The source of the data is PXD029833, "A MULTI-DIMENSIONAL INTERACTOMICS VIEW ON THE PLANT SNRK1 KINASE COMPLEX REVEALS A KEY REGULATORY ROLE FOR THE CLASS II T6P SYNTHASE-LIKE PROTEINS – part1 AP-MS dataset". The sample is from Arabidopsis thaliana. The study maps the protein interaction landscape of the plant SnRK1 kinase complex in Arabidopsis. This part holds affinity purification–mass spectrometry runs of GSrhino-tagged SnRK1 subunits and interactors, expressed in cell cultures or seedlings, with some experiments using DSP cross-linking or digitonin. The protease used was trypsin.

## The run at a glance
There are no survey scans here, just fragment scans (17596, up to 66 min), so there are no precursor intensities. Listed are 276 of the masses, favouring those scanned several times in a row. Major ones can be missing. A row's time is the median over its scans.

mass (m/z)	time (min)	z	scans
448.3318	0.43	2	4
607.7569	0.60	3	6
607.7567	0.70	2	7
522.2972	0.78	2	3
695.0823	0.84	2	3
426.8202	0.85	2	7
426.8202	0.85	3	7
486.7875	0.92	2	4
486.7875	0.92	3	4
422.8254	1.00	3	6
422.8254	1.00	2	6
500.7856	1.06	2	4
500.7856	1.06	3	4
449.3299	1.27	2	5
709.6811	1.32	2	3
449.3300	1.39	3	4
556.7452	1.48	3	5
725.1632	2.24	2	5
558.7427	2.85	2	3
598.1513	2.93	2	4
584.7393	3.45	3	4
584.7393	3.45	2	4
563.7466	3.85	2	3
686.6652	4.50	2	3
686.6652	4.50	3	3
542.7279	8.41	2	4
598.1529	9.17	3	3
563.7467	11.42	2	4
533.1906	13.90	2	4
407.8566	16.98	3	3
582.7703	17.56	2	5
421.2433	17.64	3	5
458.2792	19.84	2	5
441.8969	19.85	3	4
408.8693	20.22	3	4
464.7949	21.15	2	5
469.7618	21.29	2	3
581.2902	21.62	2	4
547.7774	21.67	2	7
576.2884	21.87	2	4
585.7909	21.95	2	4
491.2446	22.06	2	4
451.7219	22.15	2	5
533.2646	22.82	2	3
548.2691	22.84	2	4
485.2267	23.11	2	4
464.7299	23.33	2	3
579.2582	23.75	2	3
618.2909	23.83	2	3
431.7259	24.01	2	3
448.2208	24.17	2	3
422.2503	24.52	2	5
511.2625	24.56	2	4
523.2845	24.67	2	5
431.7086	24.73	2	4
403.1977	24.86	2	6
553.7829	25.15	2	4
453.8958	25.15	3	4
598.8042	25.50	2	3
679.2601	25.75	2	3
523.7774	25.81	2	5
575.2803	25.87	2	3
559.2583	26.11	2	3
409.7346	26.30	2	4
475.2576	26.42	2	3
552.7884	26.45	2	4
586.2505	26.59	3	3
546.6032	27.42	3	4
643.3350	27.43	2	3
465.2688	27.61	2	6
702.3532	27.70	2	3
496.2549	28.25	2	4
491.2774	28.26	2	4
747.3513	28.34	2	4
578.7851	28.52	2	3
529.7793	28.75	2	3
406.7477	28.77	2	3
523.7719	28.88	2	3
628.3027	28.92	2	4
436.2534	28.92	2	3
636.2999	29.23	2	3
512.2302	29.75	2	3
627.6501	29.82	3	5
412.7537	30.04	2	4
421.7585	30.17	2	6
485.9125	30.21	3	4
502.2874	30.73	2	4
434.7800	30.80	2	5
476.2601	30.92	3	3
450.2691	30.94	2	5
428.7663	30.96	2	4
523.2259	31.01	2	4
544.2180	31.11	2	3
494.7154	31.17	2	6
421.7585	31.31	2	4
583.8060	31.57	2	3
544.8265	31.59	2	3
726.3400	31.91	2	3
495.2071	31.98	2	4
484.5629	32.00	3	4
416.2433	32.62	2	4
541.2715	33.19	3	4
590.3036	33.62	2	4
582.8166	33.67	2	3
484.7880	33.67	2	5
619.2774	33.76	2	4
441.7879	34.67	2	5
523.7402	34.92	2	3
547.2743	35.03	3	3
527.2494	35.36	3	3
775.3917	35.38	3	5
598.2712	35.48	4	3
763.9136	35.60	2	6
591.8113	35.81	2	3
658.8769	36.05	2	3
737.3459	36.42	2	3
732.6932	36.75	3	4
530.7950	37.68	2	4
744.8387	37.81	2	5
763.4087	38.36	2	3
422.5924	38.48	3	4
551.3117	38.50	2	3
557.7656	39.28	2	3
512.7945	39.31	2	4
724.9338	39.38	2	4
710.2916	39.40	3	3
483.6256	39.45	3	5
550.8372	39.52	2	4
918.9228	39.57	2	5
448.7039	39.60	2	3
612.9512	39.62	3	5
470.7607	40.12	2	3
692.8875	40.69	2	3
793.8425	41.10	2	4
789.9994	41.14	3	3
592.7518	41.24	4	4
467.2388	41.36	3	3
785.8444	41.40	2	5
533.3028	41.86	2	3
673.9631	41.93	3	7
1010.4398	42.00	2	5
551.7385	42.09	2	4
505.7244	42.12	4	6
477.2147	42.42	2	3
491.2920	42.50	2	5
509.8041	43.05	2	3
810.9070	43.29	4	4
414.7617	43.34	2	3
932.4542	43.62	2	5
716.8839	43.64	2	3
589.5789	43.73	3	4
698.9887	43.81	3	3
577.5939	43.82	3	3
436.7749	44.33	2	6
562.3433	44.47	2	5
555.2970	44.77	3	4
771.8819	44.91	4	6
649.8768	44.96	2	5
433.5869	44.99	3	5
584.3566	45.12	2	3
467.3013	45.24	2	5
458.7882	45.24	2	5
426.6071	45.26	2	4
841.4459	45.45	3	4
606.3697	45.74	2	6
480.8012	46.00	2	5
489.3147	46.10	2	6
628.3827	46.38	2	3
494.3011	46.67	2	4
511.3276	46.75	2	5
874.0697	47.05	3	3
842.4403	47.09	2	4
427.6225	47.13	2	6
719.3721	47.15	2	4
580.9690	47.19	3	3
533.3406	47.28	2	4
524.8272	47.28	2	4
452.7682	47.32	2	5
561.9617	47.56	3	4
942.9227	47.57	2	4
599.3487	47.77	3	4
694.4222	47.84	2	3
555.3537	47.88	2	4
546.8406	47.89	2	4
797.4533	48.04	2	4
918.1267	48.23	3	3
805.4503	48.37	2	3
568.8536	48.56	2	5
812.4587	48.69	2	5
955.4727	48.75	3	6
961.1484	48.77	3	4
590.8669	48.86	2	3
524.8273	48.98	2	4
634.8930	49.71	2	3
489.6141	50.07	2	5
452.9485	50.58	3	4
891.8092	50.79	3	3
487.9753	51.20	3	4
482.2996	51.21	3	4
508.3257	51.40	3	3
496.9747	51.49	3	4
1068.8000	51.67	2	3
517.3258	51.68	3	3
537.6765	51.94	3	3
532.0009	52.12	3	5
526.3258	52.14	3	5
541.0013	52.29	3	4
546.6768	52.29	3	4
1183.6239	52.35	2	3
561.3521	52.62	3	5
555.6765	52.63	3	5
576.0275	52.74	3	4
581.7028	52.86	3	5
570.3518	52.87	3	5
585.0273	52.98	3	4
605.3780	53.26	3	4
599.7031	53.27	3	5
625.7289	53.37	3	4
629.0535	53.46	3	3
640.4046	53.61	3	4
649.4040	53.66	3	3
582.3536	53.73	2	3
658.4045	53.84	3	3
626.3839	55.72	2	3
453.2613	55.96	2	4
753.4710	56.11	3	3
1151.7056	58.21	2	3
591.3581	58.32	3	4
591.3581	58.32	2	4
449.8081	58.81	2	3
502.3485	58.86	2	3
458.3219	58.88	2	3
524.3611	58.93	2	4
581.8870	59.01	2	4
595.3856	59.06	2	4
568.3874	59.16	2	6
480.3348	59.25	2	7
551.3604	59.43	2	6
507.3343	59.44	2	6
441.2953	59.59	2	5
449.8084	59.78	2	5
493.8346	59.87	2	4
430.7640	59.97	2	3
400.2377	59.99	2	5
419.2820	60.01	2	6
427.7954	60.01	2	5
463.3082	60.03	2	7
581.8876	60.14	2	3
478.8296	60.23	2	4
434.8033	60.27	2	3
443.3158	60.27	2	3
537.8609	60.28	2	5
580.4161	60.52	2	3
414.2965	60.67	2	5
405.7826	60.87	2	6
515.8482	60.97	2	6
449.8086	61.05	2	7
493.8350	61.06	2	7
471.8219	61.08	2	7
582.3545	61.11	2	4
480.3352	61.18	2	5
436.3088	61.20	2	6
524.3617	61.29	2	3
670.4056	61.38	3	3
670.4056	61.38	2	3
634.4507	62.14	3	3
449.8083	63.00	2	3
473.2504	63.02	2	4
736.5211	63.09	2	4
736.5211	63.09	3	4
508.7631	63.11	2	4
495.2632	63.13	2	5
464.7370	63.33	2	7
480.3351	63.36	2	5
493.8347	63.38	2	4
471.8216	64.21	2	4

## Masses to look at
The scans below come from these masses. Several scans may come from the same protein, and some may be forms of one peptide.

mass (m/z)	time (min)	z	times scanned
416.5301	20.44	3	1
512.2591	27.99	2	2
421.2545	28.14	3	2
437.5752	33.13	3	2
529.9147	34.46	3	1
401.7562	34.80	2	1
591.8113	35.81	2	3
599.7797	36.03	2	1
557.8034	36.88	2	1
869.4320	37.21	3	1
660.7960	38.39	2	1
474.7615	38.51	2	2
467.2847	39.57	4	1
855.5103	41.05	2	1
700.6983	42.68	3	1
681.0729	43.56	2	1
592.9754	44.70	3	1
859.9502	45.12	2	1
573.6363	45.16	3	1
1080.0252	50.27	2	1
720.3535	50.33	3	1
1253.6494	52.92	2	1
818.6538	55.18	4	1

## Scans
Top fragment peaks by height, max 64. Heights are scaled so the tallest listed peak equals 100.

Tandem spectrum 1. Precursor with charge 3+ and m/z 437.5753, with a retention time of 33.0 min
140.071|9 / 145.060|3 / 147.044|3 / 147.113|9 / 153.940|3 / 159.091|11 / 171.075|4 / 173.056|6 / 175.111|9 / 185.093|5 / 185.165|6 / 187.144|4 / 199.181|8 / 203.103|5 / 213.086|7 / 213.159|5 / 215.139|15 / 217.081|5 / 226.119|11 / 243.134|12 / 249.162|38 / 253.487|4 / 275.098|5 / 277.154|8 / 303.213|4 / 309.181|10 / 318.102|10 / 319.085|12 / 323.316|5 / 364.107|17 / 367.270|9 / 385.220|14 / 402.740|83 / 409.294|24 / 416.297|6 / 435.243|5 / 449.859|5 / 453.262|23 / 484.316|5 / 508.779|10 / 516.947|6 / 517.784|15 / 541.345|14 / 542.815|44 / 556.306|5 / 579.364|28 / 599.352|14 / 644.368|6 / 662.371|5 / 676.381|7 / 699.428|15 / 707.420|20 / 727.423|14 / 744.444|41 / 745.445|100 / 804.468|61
Explained peaks: [(147.113, "y1+ +K"), (303.213, "y2+ +R"), (416.297, "y3+ +L"), (579.364, "y4+ +Y"), (707.420, "y5+ +Q"), (804.468, "y6+ +P"), (402.740, "y6++"), (453.262, "y7++ +T"), (517.784, "y8++ +E"), (277.154, "b2+ +YL"), (508.779, "y8-H2O++"), (249.162, "a2+")]
Call: YLETPQYLRK
Posterior probability: 0.99

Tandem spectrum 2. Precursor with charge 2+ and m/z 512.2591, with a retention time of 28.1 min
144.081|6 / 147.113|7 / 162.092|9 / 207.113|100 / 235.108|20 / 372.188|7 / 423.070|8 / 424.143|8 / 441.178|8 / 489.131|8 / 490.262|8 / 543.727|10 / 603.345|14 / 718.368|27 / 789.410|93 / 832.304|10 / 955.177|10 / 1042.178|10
Explained peaks: [(147.113, "y1+ +K"), (603.345, "y6+"), (718.368, "y7+ +D"), (789.410, "y8+ +A"), (235.108, "b2+ +SF"), (207.113, "a2+")]
Call: SFADNASALK
Posterior probability: 0.90

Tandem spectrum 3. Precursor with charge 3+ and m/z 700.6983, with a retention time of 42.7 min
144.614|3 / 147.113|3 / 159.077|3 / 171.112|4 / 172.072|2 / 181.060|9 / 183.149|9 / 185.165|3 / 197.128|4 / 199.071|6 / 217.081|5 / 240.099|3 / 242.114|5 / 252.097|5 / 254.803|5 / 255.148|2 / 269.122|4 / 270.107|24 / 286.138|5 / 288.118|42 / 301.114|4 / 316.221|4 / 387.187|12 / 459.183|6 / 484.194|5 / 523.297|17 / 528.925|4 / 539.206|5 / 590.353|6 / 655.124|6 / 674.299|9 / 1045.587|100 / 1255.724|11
Explained peaks: [(147.113, "y1+ +K"), (590.353, "y6+"), (1045.587, "y11+"), (523.297, "y11++"), (1255.724, "y13+ +PI"), (217.081, "b2+ +(+42.01)-SS"), (288.118, "b3+ +A"), (387.187, "b4+ +V"), (674.299, "b7+ +DAT"), (199.071, "b2-H2O+"), (270.107, "b3-H2O+"), (159.077, "int. SA"), (171.112, "int. AV"), (172.072, "int. GN"), (269.122, "int. GNP"), (286.138, "int. AVD")]
Call: (+42.01)-SSAVDATGNPIPTSAVLTASAK
Posterior probability: 0.90

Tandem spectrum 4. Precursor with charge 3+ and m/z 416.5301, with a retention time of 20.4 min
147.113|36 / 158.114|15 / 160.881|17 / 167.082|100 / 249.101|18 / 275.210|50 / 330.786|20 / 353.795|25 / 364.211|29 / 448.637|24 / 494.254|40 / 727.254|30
Explained peaks: [(147.113, "y1+ +K"), (275.210, "y2+ +K"), (364.211, "y6++"), (494.254, "y8++ +ME")]
Call: EMMEHLSDKK
Posterior probability: 0.90

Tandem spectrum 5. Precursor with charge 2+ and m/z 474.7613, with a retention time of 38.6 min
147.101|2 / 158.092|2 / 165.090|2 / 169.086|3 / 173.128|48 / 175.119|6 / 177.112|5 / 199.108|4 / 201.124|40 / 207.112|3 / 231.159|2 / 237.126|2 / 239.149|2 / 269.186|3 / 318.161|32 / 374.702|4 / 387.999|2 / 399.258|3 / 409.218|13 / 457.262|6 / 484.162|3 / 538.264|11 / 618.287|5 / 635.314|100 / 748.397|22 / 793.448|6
Explained peaks: [(175.119, "y1+ +R"), (409.218, "y3+ +SF"), (538.264, "y4+ +E"), (635.314, "y5+ +P"), (318.161, "y5++"), (748.397, "y6+ +L"), (374.702, "y6++"), (201.124, "b2+ +SL"), (158.092, "y1-NH3+"), (618.287, "y5-NH3+"), (173.128, "a2+")]
Call: SLLPESFR
Posterior probability: 0.99

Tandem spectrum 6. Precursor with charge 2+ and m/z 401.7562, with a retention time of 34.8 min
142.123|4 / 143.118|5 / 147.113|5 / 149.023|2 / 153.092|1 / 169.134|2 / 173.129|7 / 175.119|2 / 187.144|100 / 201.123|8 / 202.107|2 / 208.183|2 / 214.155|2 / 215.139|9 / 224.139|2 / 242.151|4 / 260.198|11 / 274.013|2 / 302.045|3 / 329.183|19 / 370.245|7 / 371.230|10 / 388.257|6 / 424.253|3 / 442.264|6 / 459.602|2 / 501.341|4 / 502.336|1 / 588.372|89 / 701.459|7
Explained peaks: [(147.113, "y1+ +K"), (260.198, "y2+ +L"), (388.257, "y3+ +Q"), (501.341, "y4+ +L"), (588.372, "y5+ +S"), (701.459, "y6+ +L"), (215.139, "b2+ +TL"), (370.245, "y3-H2O+"), (371.230, "y3-NH3+"), (187.144, "a2+"), (173.129, "int. LS-CO"), (201.123, "int. LS"), (214.155, "int. LQ-CO"), (242.151, "int. LQ"), (329.183, "int. SLQ"), (442.264, "int. LSLQ")]
Call: TLSLQLK
Posterior probability: 0.99

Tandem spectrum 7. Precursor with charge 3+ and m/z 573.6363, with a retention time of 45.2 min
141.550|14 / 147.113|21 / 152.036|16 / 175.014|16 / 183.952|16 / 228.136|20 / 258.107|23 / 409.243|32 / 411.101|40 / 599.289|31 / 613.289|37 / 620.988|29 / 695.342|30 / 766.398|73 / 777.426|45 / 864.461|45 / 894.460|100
Explained peaks: [(147.113, "y1+ +K"), (409.243, "y3+ +YV"), (766.398, "y6+ +EVE"), (894.460, "y7+ +Q"), (613.289, "b7+"), (695.342, "b8-NH3+"), (228.136, "int. NL"), (258.107, "int. QE")]
Call: AGAANLDVIQEVEYVK
Posterior probability: 0.90

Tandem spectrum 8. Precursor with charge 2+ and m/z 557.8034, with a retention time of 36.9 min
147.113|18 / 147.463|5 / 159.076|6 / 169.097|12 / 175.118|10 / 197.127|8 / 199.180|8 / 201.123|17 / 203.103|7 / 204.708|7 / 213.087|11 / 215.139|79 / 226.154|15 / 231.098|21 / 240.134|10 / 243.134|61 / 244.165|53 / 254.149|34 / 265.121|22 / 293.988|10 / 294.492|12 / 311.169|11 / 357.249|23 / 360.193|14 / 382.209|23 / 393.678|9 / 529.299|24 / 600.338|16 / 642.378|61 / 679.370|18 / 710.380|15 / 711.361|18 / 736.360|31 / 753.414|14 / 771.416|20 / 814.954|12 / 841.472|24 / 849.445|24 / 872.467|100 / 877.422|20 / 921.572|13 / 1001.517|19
Explained peaks: [(147.113, "y1+ +K"), (244.165, "y2+ +P"), (357.249, "y3+ +L"), (529.299, "y5+ +GD"), (642.378, "y6+ +L"), (771.416, "y7+ +E"), (872.467, "y8+ +T"), (1001.517, "y9+ +E"), (243.134, "b2+ +LE"), (226.154, "y2-H2O+"), (753.414, "y7-H2O+"), (215.139, "a2+"), (203.103, "int. ET-CO"), (213.087, "int. ET-H2O"), (231.098, "int. ET")]
Call: LETELGDLPK
Posterior probability: 0.99

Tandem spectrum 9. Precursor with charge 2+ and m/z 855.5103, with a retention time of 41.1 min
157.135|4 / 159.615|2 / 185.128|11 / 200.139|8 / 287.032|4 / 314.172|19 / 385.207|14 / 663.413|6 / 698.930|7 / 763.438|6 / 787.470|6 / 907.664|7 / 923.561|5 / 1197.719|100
Explained peaks: [(787.470, "y7+"), (1197.719, "y11+"), (663.413, "y12++ +K"), (698.930, "y13++ +A"), (185.128, "b2+ +LA"), (314.172, "b3+ +E"), (385.207, "b4+ +A"), (923.561, "b9+"), (157.135, "a2+"), (200.139, "int. AK")]
Call: LAEAKPSLLVQATQLK
Posterior probability: 0.90

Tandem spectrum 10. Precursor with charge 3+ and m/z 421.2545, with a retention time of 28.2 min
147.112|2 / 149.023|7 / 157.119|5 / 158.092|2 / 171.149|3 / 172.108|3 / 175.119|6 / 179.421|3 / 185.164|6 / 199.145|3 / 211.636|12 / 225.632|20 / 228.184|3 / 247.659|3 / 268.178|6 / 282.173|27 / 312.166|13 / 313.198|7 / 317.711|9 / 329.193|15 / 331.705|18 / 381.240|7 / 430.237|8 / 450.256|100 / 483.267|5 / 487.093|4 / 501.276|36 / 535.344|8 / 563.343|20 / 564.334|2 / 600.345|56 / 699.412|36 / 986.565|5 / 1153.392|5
Explained peaks: [(175.119, "y1+ +R"), (329.193, "y3+ +PG"), (430.237, "y4+ +T"), (501.276, "y5+ +A"), (600.345, "y6+ +V"), (699.412, "y7+ +V"), (313.198, "b3+ +RGV"), (450.256, "b4+ +H"), (225.632, "b4++"), (563.343, "b5+ +I"), (282.173, "b5++"), (331.705, "b6++ +V"), (381.240, "b7++ +V"), (158.092, "y1-NH3+"), (312.166, "y3-NH3+"), (483.267, "y5-H2O+"), (535.344, "a5+"), (171.149, "int. VV-CO"), (199.145, "int. VV")]
Call: RGVHIVVATPGR
Posterior probability: 0.99

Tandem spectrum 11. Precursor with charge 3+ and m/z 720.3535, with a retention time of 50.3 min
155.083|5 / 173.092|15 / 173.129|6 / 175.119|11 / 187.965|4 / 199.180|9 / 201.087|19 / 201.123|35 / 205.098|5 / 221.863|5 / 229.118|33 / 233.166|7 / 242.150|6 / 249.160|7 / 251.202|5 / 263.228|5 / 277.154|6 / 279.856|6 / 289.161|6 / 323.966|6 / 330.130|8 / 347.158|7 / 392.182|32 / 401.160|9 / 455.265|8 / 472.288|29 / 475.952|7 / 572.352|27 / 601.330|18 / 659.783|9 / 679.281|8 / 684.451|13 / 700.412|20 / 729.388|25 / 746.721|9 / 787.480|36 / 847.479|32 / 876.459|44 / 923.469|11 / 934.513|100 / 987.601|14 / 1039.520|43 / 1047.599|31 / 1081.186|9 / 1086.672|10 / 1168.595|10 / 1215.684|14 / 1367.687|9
Explained peaks: [(175.119, "y1+ +R"), (472.288, "y4+ +PIS"), (601.330, "y5+ +E"), (729.388, "y6+ +Q"), (876.459, "y7+ +F"), (1039.520, "y8+ +Y"), (1367.687, "y11+ +SLQ"), (201.087, "b2+ +AE"), (330.130, "b3+ +E"), (679.281, "b6+ +AMF"), (455.265, "y4-NH3+"), (173.092, "a2+")]
Call: AEEAMFISLQYFQEPISR
Posterior probability: 0.99
Apparently also in the isolation window: DLYLSFQGLLNR/2 at m/z 719.89, with b2+ 229.118, y2+ 289.161, b3+ 392.182, y5+ 572.352, y6+ 700.412, y7+ 847.479, y8+ 934.513, y9+ 1047.599

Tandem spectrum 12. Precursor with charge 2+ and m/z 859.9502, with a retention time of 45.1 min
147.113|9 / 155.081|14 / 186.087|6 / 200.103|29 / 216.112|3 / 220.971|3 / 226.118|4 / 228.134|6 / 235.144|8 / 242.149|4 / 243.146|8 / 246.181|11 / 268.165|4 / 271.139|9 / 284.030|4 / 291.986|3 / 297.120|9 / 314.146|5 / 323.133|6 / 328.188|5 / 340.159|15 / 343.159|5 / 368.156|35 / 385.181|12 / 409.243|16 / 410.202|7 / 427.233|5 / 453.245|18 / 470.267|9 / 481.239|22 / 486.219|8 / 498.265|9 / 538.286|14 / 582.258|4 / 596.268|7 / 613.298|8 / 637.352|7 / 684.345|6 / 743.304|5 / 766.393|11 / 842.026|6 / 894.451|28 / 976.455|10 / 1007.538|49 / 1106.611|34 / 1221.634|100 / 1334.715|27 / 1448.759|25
The same neutral mass as scan 7, at another charge and at about the same time. Recurring here: scan 7's b7+, y1+, y3+, y6+ and y7+.
Explained peaks: [(147.113, "y1+ +K"), (246.181, "y2+ +V"), (409.243, "y3+ +Y"), (538.286, "y4+ +E"), (637.352, "y5+ +V"), (766.393, "y6+ +E"), (894.451, "y7+ +Q"), (1007.538, "y8+ +I"), (1106.611, "y9+ +V"), (1221.634, "y10+ +D"), (1334.715, "y11+ +L"), (1448.759, "y12+ +N"), (200.103, "b3+ +AGA"), (271.139, "b4+ +A"), (385.181, "b5+ +N"), (498.265, "b6+ +L"), (613.298, "b7+ +D"), (368.156, "b5-NH3+"), (481.239, "b6-NH3+"), (596.268, "b7-NH3+"), (243.146, "a4+"), (470.267, "a6+"), (186.087, "int. AN"), (228.134, "int. NL"), (242.149, "int. IQ"), (314.146, "int. GAAN"), (328.188, "int. LDV"), (343.159, "int. NLD"), (486.219, "int. QEVE")]
Call: AGAANLDVIQEVEYVK
Posterior probability: 0.99

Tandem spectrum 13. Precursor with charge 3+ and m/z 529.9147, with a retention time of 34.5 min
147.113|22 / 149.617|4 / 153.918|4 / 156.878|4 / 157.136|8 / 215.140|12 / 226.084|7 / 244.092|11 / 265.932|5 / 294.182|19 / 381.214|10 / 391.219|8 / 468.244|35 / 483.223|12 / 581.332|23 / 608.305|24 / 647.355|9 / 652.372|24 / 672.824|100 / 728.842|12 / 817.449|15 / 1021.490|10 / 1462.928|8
Explained peaks: [(147.113, "y1+ +K"), (294.182, "y2+ +F"), (381.214, "y3+ +S"), (468.244, "y4+ +S"), (581.332, "y5+ +I"), (652.372, "y6+ +A"), (608.305, "y10++"), (672.824, "y11++ +E"), (244.092, "b2+ +DQ"), (226.084, "b2-H2O+")]
Call: DQEDREYAISSFK
Posterior probability: 0.99

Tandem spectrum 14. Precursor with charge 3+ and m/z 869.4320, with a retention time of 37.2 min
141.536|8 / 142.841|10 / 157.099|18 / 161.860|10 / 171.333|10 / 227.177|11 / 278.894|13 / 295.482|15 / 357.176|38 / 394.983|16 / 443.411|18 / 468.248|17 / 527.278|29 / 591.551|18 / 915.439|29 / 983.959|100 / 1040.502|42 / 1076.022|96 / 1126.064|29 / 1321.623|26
Explained peaks: [(468.248, "y4+"), (915.439, "y16++"), (983.959, "y17++ +H"), (1040.502, "y18++ +I"), (1076.022, "y19++ +A"), (157.099, "b2+ +GV"), (357.176, "b4+ +EA"), (527.278, "b6+ +VA")]
Call: GVEAVAIHGGKDQEDREYAISSFK
Posterior probability: 0.90

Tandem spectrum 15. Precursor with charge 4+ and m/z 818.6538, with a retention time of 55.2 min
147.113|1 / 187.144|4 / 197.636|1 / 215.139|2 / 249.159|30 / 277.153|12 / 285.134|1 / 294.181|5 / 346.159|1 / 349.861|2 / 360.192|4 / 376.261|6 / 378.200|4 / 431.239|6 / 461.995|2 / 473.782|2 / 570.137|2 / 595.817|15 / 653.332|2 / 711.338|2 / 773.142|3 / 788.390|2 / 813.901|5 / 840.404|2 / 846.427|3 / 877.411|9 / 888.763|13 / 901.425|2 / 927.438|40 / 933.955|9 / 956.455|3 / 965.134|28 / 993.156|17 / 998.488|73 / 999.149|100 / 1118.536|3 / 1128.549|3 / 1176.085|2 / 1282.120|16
Explained peaks: [(147.113, "y1+ +K"), (294.181, "y2+ +F"), (431.239, "y3+ +H"), (653.332, "y10++"), (877.411, "y14++"), (933.955, "y15++ +L"), (927.438, "y23+++"), (965.134, "y24+++ +L"), (277.153, "b2+ +YL"), (378.200, "b3+ +T"), (993.156, "b25+++"), (360.192, "b3-H2O+"), (788.390, "b7-H2O+"), (249.159, "a2+"), (813.901, "precursor-H2O++++"), (187.144, "int. LT-CO"), (215.139, "int. LT"), (285.134, "int. HF")]
Call: YLTLDEADRLVDLGFEDDIREVFDHFK at M+1
Posterior probability: 0.90

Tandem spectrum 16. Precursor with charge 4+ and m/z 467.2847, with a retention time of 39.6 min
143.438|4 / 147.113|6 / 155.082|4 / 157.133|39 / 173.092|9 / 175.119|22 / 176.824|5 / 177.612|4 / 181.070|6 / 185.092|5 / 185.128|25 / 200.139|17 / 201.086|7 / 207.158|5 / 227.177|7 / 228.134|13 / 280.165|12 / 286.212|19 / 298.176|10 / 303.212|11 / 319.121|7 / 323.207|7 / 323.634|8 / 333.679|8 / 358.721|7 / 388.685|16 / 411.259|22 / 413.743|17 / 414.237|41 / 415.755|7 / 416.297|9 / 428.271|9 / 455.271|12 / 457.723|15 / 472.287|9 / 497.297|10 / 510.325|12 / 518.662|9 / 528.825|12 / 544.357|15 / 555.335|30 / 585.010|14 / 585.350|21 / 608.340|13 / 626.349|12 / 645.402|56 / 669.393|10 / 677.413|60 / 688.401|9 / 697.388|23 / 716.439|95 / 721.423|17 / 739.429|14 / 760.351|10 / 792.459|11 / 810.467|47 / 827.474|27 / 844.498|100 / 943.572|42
Explained peaks: [(175.119, "y1+ +R"), (303.212, "y2+ +K"), (416.297, "y3+ +L"), (544.357, "y4+ +Q"), (645.402, "y5+ +T"), (323.207, "y5++"), (716.439, "y6+ +A"), (358.721, "y6++"), (844.498, "y7+ +Q"), (943.572, "y8+ +V"), (472.287, "y8++"), (528.825, "y9++ +L"), (677.413, "y12++ +PSL"), (585.010, "y16+++"), (185.128, "b2+ +LA"), (697.388, "b7+"), (810.467, "b8+ +L"), (200.139, "y3-NH3++"), (827.474, "y7-NH3+"), (413.743, "y7-H2O++"), (414.237, "y7-NH3++"), (792.459, "b8-H2O+"), (157.133, "a2+"), (669.393, "a7+"), (155.082, "int. AT-H2O"), (173.092, "int. AT"), (185.092, "int. PS"), (201.086, "int. AE"), (227.177, "int. LL"), (228.134, "int. VQ"), (280.165, "int. PSL-H2O"), (298.176, "int. PSL"), (411.259, "int. PSLL"), (510.325, "int. PSLLV"), (585.350, "y16+++ 13C")]
Call: LAEAKPSLLVQATQLKR
Posterior probability: 0.99

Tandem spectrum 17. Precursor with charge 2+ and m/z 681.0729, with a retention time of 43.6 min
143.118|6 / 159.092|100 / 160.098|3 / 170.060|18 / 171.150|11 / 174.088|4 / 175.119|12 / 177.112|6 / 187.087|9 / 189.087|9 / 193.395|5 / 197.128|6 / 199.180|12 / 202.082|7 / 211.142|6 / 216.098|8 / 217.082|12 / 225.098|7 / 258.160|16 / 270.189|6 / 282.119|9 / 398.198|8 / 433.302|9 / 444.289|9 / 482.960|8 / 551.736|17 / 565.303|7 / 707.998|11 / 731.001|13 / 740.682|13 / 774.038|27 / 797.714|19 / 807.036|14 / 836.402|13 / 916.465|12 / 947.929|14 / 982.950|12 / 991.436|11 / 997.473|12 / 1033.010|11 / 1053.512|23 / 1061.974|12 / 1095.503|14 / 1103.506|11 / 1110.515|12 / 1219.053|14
Explained peaks: nothing assigned
Call: no confident match

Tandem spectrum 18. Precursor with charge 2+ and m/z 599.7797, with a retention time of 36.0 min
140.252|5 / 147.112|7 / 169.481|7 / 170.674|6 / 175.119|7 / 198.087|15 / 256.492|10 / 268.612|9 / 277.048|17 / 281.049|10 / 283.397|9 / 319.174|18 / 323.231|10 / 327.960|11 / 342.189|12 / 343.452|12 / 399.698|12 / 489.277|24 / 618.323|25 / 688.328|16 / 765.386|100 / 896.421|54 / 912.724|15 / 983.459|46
Explained peaks: [(175.119, "y1+ +R"), (319.174, "y3+ +GS"), (489.277, "y5+ +GI"), (618.323, "y6+ +E"), (765.386, "y7+ +F"), (896.421, "y8+ +M"), (983.459, "y9+ +S"), (198.087, "b3-H2O+")]
Call: GSASMFEGIGSR
Posterior probability: 0.99

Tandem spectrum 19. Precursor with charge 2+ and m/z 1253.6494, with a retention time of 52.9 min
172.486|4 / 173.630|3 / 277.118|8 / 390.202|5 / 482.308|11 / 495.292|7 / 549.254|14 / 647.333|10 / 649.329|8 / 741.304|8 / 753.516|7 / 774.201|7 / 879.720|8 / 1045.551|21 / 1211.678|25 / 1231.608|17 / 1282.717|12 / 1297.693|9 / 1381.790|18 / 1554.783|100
Explained peaks: [(482.308, "y4+"), (1211.678, "y11+"), (1282.717, "y12+ +A"), (1381.790, "y13+ +V")]
Call: QTYEVVEQFVAPLVEAGYPPLR at M+1
Posterior probability: 0.25
Runners-up: QTYEVVEQ(+0.98)FVAPLVEAGYPPLR (prob. 0.20); Q(+0.98)TYEVVEQFVAPLVEAGYPPLR (prob. 0.10)
Deamidation and a 13C precursor both add about 1 Da.

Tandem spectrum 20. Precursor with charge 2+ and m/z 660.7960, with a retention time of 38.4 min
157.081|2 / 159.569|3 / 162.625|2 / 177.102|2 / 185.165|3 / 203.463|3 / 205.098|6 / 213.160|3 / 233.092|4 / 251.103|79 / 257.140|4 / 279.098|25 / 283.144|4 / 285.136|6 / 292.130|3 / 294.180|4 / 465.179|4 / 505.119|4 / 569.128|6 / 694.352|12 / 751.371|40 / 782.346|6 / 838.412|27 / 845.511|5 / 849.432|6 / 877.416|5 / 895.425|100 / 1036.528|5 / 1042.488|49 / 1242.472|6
Explained peaks: [(694.352, "y6+"), (751.371, "y7+ +G"), (838.412, "y8+ +S"), (895.425, "y9+ +G"), (1042.488, "y10+ +F"), (279.098, "b2+ +DY"), (877.416, "y9-H2O+"), (465.179, "b4-H2O+"), (251.103, "a2+"), (177.102, "int. FG-CO"), (205.098, "int. FG"), (292.130, "int. FGS")]
Call: DYFGSGGYRGEI
Posterior probability: 0.90

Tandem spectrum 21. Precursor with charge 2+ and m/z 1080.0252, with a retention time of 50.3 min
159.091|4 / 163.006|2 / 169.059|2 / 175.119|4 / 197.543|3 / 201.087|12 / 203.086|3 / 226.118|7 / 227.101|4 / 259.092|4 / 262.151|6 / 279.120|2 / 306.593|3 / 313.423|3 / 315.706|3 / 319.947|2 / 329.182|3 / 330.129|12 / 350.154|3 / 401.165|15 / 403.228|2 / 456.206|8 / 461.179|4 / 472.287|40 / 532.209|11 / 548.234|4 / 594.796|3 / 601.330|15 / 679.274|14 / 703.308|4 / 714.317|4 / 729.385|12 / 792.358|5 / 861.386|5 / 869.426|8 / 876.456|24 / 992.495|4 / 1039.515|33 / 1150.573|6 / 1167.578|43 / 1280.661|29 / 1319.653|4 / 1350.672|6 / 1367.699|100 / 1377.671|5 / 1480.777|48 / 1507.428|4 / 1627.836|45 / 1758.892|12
The same neutral mass as scan 11, in a different charge state and at about the same time. Shared peaks include that scan's b6+, y1+, y4+, y5+, y6+, y7+, y8+ and y11+.
Explained peaks: [(175.119, "y1+ +R"), (262.151, "y2+ +S"), (472.287, "y4+ +PI"), (601.330, "y5+ +E"), (729.385, "y6+ +Q"), (876.456, "y7+ +F"), (1039.515, "y8+ +Y"), (1167.578, "y9+ +Q"), (1280.661, "y10+ +L"), (1367.699, "y11+ +S"), (1480.777, "y12+ +I"), (1627.836, "y13+ +F"), (1758.892, "y14+ +M"), (201.087, "b2+ +AE"), (330.129, "b3+ +E"), (401.165, "b4+ +A"), (532.209, "b5+ +M"), (679.274, "b6+ +F"), (792.358, "b7+ +I"), (1350.672, "y11-NH3+"), (861.386, "b8-H2O+"), (203.086, "int. AM"), (227.101, "int. EP"), (259.092, "int. EE"), (329.182, "int. SLQ"), (350.154, "int. AMF")]
Call: AEEAMFISLQYFQEPISR
Posterior probability: 0.99

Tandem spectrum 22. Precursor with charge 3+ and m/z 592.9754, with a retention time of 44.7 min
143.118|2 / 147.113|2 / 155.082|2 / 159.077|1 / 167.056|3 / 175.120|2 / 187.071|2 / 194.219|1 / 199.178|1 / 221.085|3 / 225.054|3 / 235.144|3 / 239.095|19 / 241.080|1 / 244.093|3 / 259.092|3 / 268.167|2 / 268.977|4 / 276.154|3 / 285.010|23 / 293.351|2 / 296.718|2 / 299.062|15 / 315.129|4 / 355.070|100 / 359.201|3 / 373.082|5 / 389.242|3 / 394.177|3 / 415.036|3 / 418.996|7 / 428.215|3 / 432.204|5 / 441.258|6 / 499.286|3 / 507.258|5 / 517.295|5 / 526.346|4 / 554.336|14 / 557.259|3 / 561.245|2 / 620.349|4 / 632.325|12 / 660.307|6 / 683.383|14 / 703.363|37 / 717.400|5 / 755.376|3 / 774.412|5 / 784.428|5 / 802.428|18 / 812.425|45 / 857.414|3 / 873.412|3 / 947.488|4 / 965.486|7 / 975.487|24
Explained peaks: [(147.113, "y1+ +K"), (276.154, "y2+ +E"), (389.242, "y3+ +L"), (517.295, "y4+ +Q"), (632.325, "y5+ +D"), (703.363, "y6+ +A"), (802.428, "y7+ +V"), (965.486, "y8+ +Y"), (441.258, "b4+"), (554.336, "b5+ +I"), (683.383, "b6+ +E"), (812.425, "b7+ +E"), (975.487, "b8+ +Y"), (499.286, "y4-H2O+"), (784.428, "y7-H2O+"), (947.488, "y8-H2O+"), (526.346, "a5+"), (159.077, "int. AD-CO"), (187.071, "int. AD"), (241.080, "int. EE-H2O"), (244.093, "int. DQ"), (259.092, "int. EE"), (315.129, "int. ADQ"), (428.215, "int. QGIE")]
Call: RVQGIEEYVADQLEK
Posterior probability: 0.99

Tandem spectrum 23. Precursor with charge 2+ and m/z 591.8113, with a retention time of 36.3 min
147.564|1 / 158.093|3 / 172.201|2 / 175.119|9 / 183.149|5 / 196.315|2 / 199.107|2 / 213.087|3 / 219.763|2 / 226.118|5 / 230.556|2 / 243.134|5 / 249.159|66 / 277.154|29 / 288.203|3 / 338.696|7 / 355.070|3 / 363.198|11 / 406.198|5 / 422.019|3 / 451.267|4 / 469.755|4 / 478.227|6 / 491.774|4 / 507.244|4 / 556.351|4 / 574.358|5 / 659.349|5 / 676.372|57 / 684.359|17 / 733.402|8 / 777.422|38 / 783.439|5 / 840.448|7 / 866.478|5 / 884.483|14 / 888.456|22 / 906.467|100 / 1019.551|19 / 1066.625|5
Relative to scan 1, the neutral mass is about 128.10 Da lighter. The peaks in common include scan 1's b2+. Moved by the same mass, divided by the ion's charge: that scan's y2+ to 175.119 (y1+ here), y3+ to 288.203 (y2+ here), y4+ to 451.267 (y3+ here), y6+ to 676.372 (y5+ here), y6++ to 338.696 (y5++ here).
Explained peaks: [(175.119, "y1+ +R"), (288.203, "y2+ +L"), (451.267, "y3+ +Y"), (676.372, "y5+ +PQ"), (338.696, "y5++"), (777.422, "y6+ +T"), (906.467, "y7+ +E"), (1019.551, "y8+ +L"), (277.154, "b2+ +YL"), (406.198, "b3+ +E"), (507.244, "b4+ +T"), (158.093, "y1-NH3+"), (659.349, "y5-NH3+"), (888.456, "y7-H2O+"), (249.159, "a2+"), (199.107, "int. TP"), (226.118, "int. PQ"), (243.134, "int. LE")]
Call: YLETPQYLR
Posterior probability: 0.99

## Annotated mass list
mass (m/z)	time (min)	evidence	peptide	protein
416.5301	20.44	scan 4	EMMEHLSDKK	RH35
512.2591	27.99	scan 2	SFADNASALK	a variant or close relative of VIPP1
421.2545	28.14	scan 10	RGVHIVVATPGR	RH35
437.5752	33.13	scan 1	YLETPQYLRK	hypothetical protein (A0A7G2FF39)
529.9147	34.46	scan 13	DQEDREYAISSFK	RH35
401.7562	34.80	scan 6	TLSLQLK	hypothetical protein (A0A178VX64)
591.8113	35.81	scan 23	YLETPQYLR	hypothetical protein (A0A7G2FF39)
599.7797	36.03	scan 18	GSASMFEGIGSR	RH53
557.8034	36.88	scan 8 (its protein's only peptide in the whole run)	LETELGDLPK	At5g26800 (Q6IDB8) (rests on one peptide)
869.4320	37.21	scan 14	GVEAVAIHGGKDQEDREYAISSFK	RH35
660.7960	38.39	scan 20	DYFGSGGYRGEI	RH35
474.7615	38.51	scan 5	SLLPESFR	hypothetical protein (A0A178VX64)
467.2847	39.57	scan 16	LAEAKPSLLVQATQLKR	RH35
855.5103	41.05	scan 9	LAEAKPSLLVQATQLK	RH35
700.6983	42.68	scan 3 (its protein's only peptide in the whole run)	(+42.01)-SSAVDATGNPIPTSAVLTASAK	At5g18800 (rests on one peptide)
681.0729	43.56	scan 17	unknown	-
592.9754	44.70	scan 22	RVQGIEEYVADQLEK	T23E23.10 (Q9LRA0)
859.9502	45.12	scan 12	AGAANLDVIQEVEYVK	RH35 (or a close relative)
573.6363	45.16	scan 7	AGAANLDVIQEVEYVK	RH35 (or a close relative)
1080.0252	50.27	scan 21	AEEAMFISLQYFQEPISR	hypothetical protein (A0A7G2FF39)
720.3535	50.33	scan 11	AEEAMFISLQYFQEPISR	hypothetical protein (A0A7G2FF39)
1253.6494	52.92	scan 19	QTYEVVEQFVAPLVEAGYPPLR at M+1 (only a guess)	RH35, if the peptide is right
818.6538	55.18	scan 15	YLTLDEADRLVDLGFEDDIREVFDHFK at M+1	RH35

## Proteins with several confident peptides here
- Scans 1, 11, 21 and 23: 3 peptides of hypothetical protein (AT9943_LOCUS19557, A0A7G2FF39). These scans cover residues 204-213 and 408-425 of its 430 residues.
- Scans 4, 7, 9, 10, 12, 13, 14, 15, 16 and 20: 9 peptides of DEAD-box ATP-dependent RNA helicase 35 (RH35, Q9LU46). These scans cover residues 47-63, 80-89, 277-288, 305-331, 366-381, 421-444 and 580-591 of its 591 residues. 1 of the peptides could also come from a close relative. Scan 19 may belong here too.
- Scans 5 and 6: 2 peptides of hypothetical protein (At2g18050, A0A178VX64). These scans cover residues 59-66 and 68-74 of its 167 residues.